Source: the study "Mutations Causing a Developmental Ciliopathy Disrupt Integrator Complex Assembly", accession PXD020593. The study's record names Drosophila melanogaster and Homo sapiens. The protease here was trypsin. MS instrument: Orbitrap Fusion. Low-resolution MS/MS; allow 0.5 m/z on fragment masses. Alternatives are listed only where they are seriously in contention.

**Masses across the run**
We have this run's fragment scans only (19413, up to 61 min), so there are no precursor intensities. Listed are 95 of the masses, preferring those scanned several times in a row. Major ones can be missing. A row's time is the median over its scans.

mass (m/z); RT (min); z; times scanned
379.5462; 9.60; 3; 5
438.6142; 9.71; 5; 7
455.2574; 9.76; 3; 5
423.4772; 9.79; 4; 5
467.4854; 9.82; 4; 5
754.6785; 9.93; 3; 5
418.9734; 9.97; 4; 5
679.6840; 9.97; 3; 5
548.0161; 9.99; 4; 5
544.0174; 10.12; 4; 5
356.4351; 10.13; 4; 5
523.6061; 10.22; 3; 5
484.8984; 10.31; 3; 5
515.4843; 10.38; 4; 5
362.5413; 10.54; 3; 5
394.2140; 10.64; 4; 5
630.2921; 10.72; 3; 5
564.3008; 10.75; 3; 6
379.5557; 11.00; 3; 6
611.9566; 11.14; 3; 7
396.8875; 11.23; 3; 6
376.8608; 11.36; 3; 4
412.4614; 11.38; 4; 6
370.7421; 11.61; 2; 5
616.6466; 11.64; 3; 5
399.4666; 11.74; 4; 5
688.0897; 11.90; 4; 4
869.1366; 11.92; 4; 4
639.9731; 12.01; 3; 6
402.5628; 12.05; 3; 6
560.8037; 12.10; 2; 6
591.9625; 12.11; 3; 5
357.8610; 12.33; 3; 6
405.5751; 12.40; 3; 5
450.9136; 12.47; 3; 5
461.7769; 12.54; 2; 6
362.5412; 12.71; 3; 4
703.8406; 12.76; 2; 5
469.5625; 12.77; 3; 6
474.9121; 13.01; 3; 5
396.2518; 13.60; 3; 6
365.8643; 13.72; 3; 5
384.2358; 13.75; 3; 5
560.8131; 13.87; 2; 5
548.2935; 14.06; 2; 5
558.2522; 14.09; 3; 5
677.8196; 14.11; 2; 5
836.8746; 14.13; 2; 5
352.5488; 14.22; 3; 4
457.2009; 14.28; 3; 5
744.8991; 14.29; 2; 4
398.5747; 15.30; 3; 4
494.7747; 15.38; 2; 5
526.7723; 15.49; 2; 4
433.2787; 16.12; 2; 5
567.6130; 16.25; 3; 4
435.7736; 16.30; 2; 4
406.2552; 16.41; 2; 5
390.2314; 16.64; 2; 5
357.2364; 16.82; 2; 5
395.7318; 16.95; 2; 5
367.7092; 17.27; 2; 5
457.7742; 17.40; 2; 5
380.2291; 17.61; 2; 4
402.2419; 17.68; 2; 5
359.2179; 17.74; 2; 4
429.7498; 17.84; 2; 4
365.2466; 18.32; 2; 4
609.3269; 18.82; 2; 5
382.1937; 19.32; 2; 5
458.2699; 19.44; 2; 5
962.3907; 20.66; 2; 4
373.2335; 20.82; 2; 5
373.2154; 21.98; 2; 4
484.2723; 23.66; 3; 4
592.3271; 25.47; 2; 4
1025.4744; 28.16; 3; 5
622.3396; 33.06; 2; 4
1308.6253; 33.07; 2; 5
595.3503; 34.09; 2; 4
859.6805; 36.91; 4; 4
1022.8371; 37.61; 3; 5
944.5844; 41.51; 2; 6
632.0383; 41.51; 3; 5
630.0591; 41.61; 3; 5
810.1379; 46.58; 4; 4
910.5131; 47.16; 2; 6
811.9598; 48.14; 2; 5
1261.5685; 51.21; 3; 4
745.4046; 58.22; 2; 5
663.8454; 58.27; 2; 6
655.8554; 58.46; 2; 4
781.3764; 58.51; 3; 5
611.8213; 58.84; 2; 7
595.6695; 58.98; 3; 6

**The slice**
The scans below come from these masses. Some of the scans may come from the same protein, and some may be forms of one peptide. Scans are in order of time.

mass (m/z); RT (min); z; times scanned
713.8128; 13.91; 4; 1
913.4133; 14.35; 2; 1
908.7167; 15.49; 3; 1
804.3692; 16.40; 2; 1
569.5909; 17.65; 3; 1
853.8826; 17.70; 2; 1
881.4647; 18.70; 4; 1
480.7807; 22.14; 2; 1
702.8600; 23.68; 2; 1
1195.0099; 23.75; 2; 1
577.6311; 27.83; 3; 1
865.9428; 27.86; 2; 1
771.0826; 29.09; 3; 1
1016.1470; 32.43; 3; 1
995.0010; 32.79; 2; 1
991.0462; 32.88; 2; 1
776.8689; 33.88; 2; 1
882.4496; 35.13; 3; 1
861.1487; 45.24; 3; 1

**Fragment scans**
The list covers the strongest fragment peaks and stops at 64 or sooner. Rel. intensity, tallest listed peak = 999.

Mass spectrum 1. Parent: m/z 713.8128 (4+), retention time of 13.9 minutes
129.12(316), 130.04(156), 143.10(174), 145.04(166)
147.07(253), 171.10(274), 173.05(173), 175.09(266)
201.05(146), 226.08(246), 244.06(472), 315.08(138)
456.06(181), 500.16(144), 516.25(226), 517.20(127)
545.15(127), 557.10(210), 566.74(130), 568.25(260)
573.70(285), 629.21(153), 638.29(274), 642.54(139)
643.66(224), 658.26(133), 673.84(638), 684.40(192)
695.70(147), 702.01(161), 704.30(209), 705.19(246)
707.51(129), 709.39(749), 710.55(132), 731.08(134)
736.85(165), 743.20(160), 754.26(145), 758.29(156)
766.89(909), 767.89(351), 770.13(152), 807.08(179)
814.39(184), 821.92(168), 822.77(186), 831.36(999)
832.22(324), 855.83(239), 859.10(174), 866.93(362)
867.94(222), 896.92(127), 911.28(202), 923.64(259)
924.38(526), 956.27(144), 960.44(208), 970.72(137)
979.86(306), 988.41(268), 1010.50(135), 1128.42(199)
Proposed peptide: SSSATADEGAENAEDAAEDAGEKEGAGGKK 99%
Peaks accounted for:
y1+ +K	147.07
y10+	960.44
y11++ +A	516.25
y13++ +ED	638.29
y14++ +A	673.84
y16++ +DA	766.89
y17++ +E	831.36
y18++ +A	866.93
y19++ +N	924.38
b2+ +SS	175.09
b16++	754.26
b19++ +AED	911.28
y1-H2O+	129.12
b3-H2O+	244.06
b4-H2O+ or y3-NH3+	315.08
y20++ or b11-H2O+	988.41

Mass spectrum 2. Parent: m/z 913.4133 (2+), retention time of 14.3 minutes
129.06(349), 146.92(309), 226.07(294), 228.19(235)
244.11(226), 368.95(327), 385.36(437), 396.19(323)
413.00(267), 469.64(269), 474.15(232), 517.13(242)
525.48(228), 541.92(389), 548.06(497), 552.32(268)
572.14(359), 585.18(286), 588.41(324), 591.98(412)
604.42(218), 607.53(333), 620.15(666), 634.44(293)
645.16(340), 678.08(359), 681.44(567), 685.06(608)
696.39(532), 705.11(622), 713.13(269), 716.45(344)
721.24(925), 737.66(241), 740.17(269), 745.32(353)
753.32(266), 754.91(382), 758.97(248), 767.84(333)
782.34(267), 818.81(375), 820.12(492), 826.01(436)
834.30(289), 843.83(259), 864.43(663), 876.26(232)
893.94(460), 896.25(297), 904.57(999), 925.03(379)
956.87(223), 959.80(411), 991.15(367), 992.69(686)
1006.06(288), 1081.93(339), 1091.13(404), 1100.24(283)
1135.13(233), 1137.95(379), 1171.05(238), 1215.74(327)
Proposed peptide: QNTSGC(cam)SVTAVTPTC(cam)SR 90%
Peaks accounted for:
y5+	620.15
y6+ +T	721.24
y7+ +V	820.12
b8+	834.30
y2-H2O+	244.11
b2-NH3+	226.07
b4-H2O+	413.00
p-H2O++	904.57

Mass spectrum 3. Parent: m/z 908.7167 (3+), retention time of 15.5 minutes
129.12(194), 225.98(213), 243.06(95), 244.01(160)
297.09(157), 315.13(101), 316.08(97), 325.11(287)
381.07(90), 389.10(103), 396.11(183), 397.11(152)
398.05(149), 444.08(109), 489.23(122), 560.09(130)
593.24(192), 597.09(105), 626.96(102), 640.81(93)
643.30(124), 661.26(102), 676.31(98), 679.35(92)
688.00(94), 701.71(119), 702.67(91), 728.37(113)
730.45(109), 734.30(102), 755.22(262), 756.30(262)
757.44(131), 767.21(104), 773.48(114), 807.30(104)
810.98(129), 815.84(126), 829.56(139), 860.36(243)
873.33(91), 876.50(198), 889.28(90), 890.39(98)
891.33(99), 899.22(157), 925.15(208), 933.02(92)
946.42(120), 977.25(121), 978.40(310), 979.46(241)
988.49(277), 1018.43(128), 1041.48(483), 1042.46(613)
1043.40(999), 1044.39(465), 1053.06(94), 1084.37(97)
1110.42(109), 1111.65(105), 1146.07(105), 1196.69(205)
Proposed peptide: SSSATADEGAENAEDAAEDAGEKEGAGGK 90%
Peaks accounted for:
y5+	389.10
y11+	1018.43
y16++	767.21
y22++	1053.06
y23++ +D	1110.42
y24++ +A	1146.07
y25++ +T	1196.69
y1-H2O+	129.12
y3-H2O+	243.06
a11+	978.40
b3-H2O+ or y3-NH3+	244.01
b4-H2O+ or y4-NH3+	315.13
y21++ or b11-H2O+	988.49

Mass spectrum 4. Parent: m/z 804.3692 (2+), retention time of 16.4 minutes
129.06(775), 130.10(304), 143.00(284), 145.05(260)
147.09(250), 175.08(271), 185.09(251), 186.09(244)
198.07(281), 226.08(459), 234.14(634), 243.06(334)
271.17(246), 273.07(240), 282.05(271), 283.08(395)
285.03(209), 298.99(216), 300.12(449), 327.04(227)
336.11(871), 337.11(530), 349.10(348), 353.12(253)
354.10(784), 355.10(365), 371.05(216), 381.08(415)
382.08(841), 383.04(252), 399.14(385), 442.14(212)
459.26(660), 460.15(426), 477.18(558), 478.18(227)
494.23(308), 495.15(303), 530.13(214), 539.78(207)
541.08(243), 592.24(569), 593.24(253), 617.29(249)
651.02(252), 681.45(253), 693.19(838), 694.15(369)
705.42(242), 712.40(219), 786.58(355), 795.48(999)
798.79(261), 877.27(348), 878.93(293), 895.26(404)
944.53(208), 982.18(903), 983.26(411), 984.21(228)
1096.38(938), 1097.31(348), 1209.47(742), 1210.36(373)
Proposed peptide: unidentified

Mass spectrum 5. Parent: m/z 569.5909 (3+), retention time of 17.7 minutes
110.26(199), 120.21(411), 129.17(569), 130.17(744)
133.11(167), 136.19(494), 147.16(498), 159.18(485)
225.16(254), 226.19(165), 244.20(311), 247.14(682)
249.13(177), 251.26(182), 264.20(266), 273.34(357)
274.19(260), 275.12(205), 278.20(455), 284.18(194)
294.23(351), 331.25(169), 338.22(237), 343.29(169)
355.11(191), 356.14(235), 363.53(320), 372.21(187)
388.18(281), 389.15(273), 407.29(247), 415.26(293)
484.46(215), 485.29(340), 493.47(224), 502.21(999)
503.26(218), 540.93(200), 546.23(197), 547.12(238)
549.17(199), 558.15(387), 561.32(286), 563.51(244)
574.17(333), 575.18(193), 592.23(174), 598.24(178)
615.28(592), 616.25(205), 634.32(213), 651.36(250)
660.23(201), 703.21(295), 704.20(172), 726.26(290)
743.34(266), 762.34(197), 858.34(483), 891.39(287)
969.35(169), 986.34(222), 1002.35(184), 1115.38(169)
Proposed peptide: QYNWEQDQISHMK 99%
Peaks accounted for:
y1+ +K	147.16
y2+ +M	278.20
y3+ +H	415.26
y4+ +S	502.21
y5+ +I	615.28
y6+ +Q	743.34
y6++	372.21
y7+ +D	858.34
y8+ +Q	986.34
y9+ +E	1115.38
y9++	558.15
y10++ +W	651.36
b4+	592.23
y1-H2O+	129.17
b3-H2O+	388.18
b5-H2O+	703.21
a2+	264.20
imm Y	136.19
imm W	159.18
y4+ M+1	503.26
y5+ M+1	616.25
b5-H2O+ M+1	704.20

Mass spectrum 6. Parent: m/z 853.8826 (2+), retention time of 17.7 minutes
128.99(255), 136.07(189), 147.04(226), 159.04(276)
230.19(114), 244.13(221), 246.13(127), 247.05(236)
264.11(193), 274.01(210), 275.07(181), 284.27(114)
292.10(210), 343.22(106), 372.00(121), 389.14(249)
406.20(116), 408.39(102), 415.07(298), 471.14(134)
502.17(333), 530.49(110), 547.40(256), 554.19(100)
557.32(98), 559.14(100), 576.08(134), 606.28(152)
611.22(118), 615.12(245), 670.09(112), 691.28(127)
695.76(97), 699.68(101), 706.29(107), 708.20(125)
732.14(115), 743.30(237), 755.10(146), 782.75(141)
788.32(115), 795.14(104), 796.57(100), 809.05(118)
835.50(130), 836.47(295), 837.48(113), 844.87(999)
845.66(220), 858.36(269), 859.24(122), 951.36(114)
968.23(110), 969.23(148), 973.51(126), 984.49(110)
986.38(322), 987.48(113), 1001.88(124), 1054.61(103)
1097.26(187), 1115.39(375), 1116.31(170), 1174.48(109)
Same neutral mass as scan 5, in a different charge state and at about the same time. Recurring here: scan 5's y1+, y3+, y4+, y5+, y6+, y7+, y8+ and y9+.
Proposed peptide: QYNWEQDQISHMK 98%
Peaks accounted for:
y1+ +K	147.04
y3+ +HM	415.07
y4+ +S	502.17
y5+ +I	615.12
y6+ +Q	743.30
y7+ +D	858.36
y8+ +Q	986.38
y9+ +E	1115.39
y11++ +NW	708.20
b2+ +QY	292.10
b3+ +N	406.20
y1-H2O+	128.99
b2-H2O+	274.01
b3-NH3+	389.14
a2+	264.11
p-H2O++	844.87
imm Y	136.07
imm W	159.04
y7+ M+1	859.24
y8+ M+1	987.48
y9+ M+1	1116.31

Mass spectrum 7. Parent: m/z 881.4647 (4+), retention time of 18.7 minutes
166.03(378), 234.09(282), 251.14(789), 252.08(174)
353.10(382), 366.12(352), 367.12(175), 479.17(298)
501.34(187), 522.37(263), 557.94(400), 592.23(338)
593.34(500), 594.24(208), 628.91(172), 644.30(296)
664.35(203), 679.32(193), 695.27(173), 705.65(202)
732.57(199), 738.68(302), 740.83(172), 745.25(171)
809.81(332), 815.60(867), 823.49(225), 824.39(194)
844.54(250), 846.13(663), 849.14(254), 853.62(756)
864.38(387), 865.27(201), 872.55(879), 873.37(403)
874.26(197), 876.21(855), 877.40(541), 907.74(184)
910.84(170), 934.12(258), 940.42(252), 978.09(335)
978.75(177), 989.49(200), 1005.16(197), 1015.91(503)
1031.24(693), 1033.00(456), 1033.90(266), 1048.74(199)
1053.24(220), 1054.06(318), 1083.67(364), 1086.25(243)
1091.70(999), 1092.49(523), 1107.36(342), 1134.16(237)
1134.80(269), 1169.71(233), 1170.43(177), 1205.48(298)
Proposed peptide: IHDLLSVQHAAATTGESTPIQQQQQQQRPALK 99%
Peaks accounted for:
y12++	740.83
y14++ +PI	846.13
y16++ +ST	940.42
y18++ +GE	1033.00
y19++ +T	1083.67
y20++ +T	1134.16
y21++ +A	1169.71
y27+++	978.09
y28+++ +L	1015.91
y30+++ +DL	1091.70
b2+ +IH	251.14
b3+ +D	366.12
b4+ +L	479.17
b5+ +L	592.23
b6+ +S	679.32
b9++ +VQH	522.37
b10++ +A	557.94
b11++ +A	593.34
b12++ +A	628.91
b19+++	644.30
b21++ +IQ	1086.25
b23+++ +QQ	809.81

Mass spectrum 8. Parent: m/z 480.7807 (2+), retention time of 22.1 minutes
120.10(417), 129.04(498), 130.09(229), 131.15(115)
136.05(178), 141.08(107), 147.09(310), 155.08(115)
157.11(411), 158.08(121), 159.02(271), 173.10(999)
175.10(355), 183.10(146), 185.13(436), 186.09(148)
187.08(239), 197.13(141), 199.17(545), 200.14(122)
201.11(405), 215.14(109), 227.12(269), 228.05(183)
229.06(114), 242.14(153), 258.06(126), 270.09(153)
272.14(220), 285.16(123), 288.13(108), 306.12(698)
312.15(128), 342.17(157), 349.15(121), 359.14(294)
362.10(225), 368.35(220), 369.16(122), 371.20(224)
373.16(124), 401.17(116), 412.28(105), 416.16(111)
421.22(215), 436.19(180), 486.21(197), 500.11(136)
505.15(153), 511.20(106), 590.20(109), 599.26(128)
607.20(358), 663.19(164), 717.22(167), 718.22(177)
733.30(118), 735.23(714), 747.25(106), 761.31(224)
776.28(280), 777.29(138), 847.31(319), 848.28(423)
Proposed peptide: IALNLSAMK 90%
Peaks accounted for:
y1+ +K	147.09
y3+ +AM	349.15
y4+ +S	436.19
y6+ +NL	663.19
y7+ +L	776.28
y8+ +A	847.31
b2+ +IA	185.13
b4+ +LN	412.28
y1-H2O+	129.04
a2+	157.11
a3+	270.09
y7+ M+1	777.29

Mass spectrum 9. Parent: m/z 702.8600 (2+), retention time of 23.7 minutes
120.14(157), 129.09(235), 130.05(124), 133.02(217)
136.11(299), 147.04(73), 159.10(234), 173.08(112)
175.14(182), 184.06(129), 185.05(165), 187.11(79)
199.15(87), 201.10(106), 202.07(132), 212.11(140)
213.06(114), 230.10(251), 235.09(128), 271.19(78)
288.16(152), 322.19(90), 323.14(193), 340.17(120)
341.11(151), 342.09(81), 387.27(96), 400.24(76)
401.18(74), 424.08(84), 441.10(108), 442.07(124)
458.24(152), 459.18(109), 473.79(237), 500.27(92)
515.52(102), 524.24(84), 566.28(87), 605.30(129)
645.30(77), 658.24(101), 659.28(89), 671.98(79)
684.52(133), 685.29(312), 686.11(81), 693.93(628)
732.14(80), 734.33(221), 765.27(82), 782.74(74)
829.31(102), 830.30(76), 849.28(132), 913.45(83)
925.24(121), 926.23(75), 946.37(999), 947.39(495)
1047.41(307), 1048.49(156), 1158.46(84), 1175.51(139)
Proposed peptide: QTQTPDEFGLLR 99%
Peaks accounted for:
y1+ +R	175.14
y2+ +L	288.16
y4+ +GL	458.24
y5+ +F	605.30
y6+ +E	734.33
y7+ +D	849.28
y8+ +P	946.37
y8++	473.79
y9+ +T	1047.41
y9++	524.24
y10+ +Q	1175.51
b2+ +QT	230.10
y2-NH3+	271.19
y10-NH3+	1158.46
b2-H2O+	212.11
b3-H2O+	340.17
b3-NH3+	341.11
b4-H2O+	441.10
b4-NH3+	442.07
a2+	202.07
p-H2O++	693.93
imm F	120.14
y9+ M+1	1048.49

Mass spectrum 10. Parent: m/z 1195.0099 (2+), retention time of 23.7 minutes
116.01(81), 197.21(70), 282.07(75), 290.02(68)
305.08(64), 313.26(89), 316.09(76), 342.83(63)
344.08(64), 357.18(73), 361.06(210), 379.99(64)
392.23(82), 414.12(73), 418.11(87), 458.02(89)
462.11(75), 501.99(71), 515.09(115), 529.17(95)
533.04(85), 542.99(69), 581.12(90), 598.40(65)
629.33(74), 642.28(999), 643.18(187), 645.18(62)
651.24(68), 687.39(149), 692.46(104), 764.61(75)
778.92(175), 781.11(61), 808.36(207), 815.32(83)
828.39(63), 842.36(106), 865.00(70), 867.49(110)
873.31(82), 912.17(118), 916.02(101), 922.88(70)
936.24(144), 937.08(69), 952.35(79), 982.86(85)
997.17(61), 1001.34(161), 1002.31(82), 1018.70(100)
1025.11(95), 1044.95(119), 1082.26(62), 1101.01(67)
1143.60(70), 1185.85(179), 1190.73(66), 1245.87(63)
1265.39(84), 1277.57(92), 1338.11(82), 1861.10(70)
Proposed peptide: none found

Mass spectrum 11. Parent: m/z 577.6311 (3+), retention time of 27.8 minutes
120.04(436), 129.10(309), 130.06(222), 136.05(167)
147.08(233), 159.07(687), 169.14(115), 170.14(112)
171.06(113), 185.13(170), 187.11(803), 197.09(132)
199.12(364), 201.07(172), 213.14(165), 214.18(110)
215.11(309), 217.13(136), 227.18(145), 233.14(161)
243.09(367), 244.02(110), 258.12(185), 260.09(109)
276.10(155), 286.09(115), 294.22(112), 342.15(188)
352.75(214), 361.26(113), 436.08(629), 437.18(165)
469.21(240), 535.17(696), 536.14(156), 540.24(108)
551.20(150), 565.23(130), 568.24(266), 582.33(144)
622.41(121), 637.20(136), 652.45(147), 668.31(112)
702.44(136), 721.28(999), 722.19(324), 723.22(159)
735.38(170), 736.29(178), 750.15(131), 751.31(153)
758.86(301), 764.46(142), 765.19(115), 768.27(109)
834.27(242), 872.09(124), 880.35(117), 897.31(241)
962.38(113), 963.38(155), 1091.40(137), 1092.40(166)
Proposed peptide: LINQVAEEIWVC(cam)EK 99%
Peaks accounted for:
y1+ +K	147.08
y2+ +E	276.10
y3+ +C(cam)	436.08
y4+ +V	535.17
y5+ +W	721.28
y5++	361.26
y6+ +I	834.27
y7+ +E	963.38
y8+ +E	1092.40
y9++ +A	582.33
b2+ +LI	227.18
b4+ +NQ	469.21
b5+ +V	568.24
b7+ +AE	768.27
b8+ +E	897.31
y1-H2O+	129.10
b5-NH3+	551.20
a2+	199.12
a5+	540.24
imm W	159.07
y3+ M+1	437.18
y4+ M+1	536.14
y5+ M+1	722.19

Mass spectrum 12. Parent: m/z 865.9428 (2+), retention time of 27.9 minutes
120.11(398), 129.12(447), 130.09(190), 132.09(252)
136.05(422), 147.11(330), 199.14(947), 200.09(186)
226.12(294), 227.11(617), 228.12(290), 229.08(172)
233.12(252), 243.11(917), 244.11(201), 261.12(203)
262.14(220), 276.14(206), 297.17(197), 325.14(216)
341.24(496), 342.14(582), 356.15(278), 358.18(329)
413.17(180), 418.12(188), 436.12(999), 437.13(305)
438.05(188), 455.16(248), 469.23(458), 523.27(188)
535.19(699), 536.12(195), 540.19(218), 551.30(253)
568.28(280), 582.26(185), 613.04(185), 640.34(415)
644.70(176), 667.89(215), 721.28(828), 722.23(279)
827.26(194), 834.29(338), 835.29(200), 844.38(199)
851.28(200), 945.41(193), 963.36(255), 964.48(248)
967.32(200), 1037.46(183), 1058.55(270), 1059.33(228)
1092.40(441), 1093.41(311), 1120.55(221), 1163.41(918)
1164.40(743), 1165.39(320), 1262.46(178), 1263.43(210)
The same neutral mass as scan 11, at another charge and at about the same time. The peaks in common include that scan's y2+, y3+, y4+, y5+, y6+, y7+, y8+ and y9++.
Proposed peptide: LINQVAEEIWVC(cam)EK 99%
Peaks accounted for:
y1+ +K	147.11
y2+ +E	276.14
y3+ +C(cam)	436.12
y4+ +V	535.19
y5+ +W	721.28
y6+ +I	834.29
y7+ +E	963.36
y8+ +E	1092.40
y9+ +A	1163.41
y9++	582.26
y10+ +V	1262.46
b2+ +LI	227.11
b3+ +N	341.24
b4+ +Q	469.23
b5+ +V	568.28
y1-H2O+	129.12
y3-H2O+	418.12
y7-H2O+	945.41
b5-NH3+	551.30
a2+	199.14
a5+	540.19
y3+ M+1	437.13
y4+ M+1	536.12
y5+ M+1	722.23
y6+ M+1	835.29
y8+ M+1	1093.41
y9+ M+1	1164.40

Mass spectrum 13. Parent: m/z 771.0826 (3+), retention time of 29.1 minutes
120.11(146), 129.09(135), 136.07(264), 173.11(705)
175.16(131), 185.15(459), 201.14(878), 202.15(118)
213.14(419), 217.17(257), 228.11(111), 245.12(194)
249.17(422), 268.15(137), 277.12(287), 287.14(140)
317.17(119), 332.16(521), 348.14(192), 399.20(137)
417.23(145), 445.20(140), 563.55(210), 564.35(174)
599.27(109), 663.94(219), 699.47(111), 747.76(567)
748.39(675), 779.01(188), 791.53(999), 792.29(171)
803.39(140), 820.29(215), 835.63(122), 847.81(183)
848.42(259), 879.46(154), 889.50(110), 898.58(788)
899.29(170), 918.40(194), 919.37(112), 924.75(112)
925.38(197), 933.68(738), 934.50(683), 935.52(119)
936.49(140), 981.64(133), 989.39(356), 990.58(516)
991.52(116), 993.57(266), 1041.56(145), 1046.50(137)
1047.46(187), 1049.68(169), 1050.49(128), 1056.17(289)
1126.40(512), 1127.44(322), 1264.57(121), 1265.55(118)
Proposed peptide: TVMLATISPASIHADETLATLR 99%
Peaks accounted for:
y1+ +R	175.16
y5++	287.14
y7+ +ET	803.39
y8+ +D	918.40
y9+ +A	989.39
y10+ +H	1126.40
y12++ +SI	663.94
y13++ +A	699.47
y14++ +P	748.39
y15++ +S	791.53
y16++ +I	848.42
y17++ +T	898.58
y18++ +A	933.68
y19++ +L	990.58
y20++ +M	1056.17
b2+ +TV	201.14
b3+ +M	332.16
b4+ +L	445.20
y19-H2O++	981.64
a2+	173.11
a4+	417.23
b6-H2O+ or y17+++	599.27
y8+ M+1	919.37
y10+ M+1	1127.44

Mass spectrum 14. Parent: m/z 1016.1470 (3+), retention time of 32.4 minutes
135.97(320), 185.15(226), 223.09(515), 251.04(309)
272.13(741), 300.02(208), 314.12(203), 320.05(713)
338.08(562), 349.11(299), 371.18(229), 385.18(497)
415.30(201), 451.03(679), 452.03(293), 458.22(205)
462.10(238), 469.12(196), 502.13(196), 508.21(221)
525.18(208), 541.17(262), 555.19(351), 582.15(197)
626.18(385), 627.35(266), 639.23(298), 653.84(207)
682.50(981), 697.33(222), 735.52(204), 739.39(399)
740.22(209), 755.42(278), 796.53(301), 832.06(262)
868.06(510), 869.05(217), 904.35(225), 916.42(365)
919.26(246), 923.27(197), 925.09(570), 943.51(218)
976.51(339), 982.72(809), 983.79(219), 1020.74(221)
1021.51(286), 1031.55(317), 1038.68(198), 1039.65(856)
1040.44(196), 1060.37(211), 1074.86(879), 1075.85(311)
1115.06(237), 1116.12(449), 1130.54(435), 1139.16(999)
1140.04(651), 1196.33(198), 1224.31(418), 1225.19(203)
Proposed peptide: SYSMMGIEALDDAALDGGPPHYEAGIIPR 99%
Peaks accounted for:
y2+ +PR	272.13
y3+ +I	385.18
y6+ +AGI	626.18
y7+ +E	755.42
y12++	653.84
y13++ +G	682.50
y15++ +LD	796.53
y16++ +A	832.06
y18++ +DA	925.09
y19++ +D	982.72
y21++ +AL	1074.86
y22++ +E	1139.16
y24++ +GI	1224.31
b2+ +SY	251.04
b3+ +S	338.08
b4+ +M	469.12
b3-H2O+	320.05
b5-H2O+	582.15
b6-H2O+	639.23
a2+	223.09
y5+ or y16+++	555.19
imm Y	135.97

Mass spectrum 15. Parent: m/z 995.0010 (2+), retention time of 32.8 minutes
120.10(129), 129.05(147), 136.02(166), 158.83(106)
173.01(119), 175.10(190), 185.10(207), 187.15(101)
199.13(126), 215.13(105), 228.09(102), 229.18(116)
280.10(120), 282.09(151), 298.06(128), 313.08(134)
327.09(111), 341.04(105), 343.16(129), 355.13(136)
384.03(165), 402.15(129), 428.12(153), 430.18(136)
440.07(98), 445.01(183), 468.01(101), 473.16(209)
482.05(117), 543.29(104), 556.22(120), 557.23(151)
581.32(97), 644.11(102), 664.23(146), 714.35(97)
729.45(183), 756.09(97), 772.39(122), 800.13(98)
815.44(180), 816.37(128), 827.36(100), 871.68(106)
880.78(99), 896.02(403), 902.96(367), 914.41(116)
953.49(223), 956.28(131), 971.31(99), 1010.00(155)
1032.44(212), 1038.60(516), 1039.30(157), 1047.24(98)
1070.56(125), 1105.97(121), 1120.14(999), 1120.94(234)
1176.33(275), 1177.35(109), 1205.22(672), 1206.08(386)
Proposed peptide: LGVNLTDMITDEDVALNR 90%
Peaks accounted for:
y1+ +R	175.10
y3+ +LN	402.15
y4+ +A	473.16
y9+	1032.44
b4+	384.03
y8-NH3+	914.41
b6-NH3+	581.32
b8-NH3+	827.36

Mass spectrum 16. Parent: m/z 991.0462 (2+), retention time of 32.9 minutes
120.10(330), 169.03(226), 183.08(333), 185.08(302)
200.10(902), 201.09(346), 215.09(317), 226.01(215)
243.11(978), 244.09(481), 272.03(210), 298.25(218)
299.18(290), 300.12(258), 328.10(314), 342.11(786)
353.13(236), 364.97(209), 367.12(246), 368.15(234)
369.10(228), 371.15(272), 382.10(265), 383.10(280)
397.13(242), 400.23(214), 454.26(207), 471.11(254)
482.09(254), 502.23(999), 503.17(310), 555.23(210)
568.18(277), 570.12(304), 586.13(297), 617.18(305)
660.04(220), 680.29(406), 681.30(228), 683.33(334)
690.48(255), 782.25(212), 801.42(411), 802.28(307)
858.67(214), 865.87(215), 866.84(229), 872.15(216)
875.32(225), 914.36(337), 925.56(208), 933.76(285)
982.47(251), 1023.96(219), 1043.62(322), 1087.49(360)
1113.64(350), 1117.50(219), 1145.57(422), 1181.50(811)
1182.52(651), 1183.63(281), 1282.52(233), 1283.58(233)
Proposed peptide: AQVSLSLTPAVLALDPEEK 99%
Peaks accounted for:
y4+	502.23
y5+ +D	617.18
y7+ +AL	801.42
y8+ +L	914.36
y11+ +PAV	1181.50
y12+ +T	1282.52
b2+ +AQ	200.10
b3+ +V	299.18
b6+ +SLS	586.13
b2-NH3+	183.08
b5-NH3+	482.09
b6-H2O+	568.18
b8-H2O+	782.25
a5+	471.11
y4+ M+1	503.17
y11+ M+1	1182.52
y12+ M+1	1283.58

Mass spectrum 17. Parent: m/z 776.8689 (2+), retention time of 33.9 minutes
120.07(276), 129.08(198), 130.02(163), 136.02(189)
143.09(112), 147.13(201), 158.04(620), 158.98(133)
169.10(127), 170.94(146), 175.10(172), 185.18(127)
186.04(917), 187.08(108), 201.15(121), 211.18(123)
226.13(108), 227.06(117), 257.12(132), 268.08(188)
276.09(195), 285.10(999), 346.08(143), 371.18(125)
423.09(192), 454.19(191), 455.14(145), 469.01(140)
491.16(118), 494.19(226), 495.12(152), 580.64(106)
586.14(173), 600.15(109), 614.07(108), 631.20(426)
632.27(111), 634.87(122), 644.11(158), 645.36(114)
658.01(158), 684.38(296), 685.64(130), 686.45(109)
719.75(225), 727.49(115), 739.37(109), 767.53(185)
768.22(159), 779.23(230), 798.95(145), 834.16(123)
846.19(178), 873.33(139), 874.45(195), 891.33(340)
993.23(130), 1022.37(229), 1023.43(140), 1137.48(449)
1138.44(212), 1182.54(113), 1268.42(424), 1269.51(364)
Proposed peptide: NAVMDMLFHAFEK 99%
Peaks accounted for:
y1+ +K	147.13
y2+ +E	276.09
y3+ +F	423.09
y4+ +A	494.19
y5+ +H	631.20
y7+ +LF	891.33
y8+ +M	1022.37
y9+ +D	1137.48
y10+ +M	1268.42
y10++	634.87
y11++ +V	684.38
y12++ +A	719.75
b2+ +NA	186.04
b3+ +V	285.10
y1-H2O+	129.08
y7-NH3+	874.45
b2-NH3+	169.10
b3-NH3+	268.08
b6-H2O+	644.11
a2+	158.04
a3+	257.12
imm F	120.07
y5+ M+1	632.27
y8+ M+1	1023.43
y9+ M+1	1138.44
y10+ M+1	1269.51

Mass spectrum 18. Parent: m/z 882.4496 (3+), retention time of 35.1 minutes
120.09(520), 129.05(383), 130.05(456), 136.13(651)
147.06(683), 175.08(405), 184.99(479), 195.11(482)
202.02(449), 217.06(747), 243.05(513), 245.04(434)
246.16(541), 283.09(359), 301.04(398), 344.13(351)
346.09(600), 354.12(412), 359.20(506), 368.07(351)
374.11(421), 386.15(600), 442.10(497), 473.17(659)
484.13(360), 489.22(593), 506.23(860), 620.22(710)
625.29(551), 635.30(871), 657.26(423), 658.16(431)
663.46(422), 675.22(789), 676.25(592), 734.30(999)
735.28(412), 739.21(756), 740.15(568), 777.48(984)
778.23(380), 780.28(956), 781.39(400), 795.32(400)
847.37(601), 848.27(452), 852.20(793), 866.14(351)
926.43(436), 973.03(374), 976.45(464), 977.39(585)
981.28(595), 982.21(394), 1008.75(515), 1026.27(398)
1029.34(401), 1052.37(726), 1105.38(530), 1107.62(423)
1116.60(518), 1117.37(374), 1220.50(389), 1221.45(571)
Proposed peptide: unknown

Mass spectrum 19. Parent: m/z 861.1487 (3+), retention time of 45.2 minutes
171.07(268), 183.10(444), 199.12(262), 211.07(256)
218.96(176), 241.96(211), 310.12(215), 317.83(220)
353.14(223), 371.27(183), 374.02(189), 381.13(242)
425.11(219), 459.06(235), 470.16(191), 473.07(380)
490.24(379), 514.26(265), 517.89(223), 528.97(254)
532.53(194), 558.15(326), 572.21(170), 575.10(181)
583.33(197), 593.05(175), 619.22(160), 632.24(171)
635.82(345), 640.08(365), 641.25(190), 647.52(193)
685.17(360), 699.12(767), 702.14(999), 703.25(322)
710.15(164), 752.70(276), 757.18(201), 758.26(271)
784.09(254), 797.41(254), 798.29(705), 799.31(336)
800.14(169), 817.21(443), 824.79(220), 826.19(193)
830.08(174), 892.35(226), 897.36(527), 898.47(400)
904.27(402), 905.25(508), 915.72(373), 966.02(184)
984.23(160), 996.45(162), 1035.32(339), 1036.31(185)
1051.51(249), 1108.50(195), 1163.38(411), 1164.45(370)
Proposed peptide: VVPYIVLLVVPLLGAMSDPDESVR 99%
Peaks accounted for:
y4+	490.24
y6+ +PD	702.14
y7+ +D	817.21
y8+ +S	904.27
y9+ +M	1035.32
y11+ +GA	1163.38
b2+ +VV	199.12
b4+ +PY	459.06
b5+ +I	572.21
b8+ +VLL	897.36
b13++	710.15
y4-NH3+	473.07
y6-NH3+	685.17
a2+	171.07
b9+ or y19-H2O++	996.45
y6+ M+1	703.25
y9+ M+1	1036.31
y11+ M+1	1164.45

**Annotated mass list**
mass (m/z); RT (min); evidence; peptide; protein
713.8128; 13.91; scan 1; SSSATADEGAENAEDAAEDAGEKEGAGGKK; Regulatory protein zeste (Q9W140)
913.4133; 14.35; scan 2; QNTSGC(cam)SVTAVTPTC(cam)SR; Hel89B
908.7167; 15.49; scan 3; SSSATADEGAENAEDAAEDAGEKEGAGGK; Regulatory protein zeste (Q9W140)
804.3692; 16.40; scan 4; unlabelled; -
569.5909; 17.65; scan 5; QYNWEQDQISHMK; ATP-binding cassette sub-family F member 2 (Q9VXR5)
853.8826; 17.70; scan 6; QYNWEQDQISHMK; ATP-binding cassette sub-family F member 2 (Q9VXR5)
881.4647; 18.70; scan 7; IHDLLSVQHAAATTGESTPIQQQQQQQRPALK; neb
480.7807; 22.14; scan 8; IALNLSAMK; neb
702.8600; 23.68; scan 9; QTQTPDEFGLLR; neb
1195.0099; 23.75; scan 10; unlabelled; -
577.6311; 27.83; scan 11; LINQVAEEIWVC(cam)EK; ATP-binding cassette sub-family F member 2 (Q9VXR5)
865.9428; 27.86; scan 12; LINQVAEEIWVC(cam)EK; ATP-binding cassette sub-family F member 2 (Q9VXR5)
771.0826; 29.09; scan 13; TVMLATISPASIHADETLATLR; neb
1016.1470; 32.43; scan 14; SYSMMGIEALDDAALDGGPPHYEAGIIPR; neb
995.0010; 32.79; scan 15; LGVNLTDMITDEDVALNR; Hel89B
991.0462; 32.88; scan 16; AQVSLSLTPAVLALDPEEK; TfIIFbeta
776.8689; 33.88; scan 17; NAVMDMLFHAFEK; TfIIFbeta
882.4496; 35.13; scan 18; unlabelled; -
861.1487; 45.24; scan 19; VVPYIVLLVVPLLGAMSDPDESVR; Hel89B

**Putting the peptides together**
- Scans 1 and 3: 2 peptides of Regulatory protein zeste (Dmel\CG3548, Q9W140). These scans cover residues 31-60 of its 453 residues.
- Scans 2, 15 and 19: 3 peptides of 89B helicase (Hel89B, Q71V44). These scans cover residues 185-202, 248-264 and 1267-1290 of its 1924 residues.
- Scans 5, 6, 11 and 12: 2 peptides of ATP-binding cassette sub-family F member 2 (Dmel\CG9281, Q9VXR5). These scans cover residues 317-329 and 565-578 of its 611 residues.
- Scans 7, 8, 9, 13 and 14: 5 peptides of SD04054p (neb, Q960F4). These scans cover residues 116-144, 178-209, 381-402, 783-794 and 865-873 of its 1013 residues.
- Scans 16 and 17: 2 peptides of General transcription factor IIF subunit 2 (TfIIFbeta, P41900). These scans cover residues 60-78 and 198-210 of its 277 residues.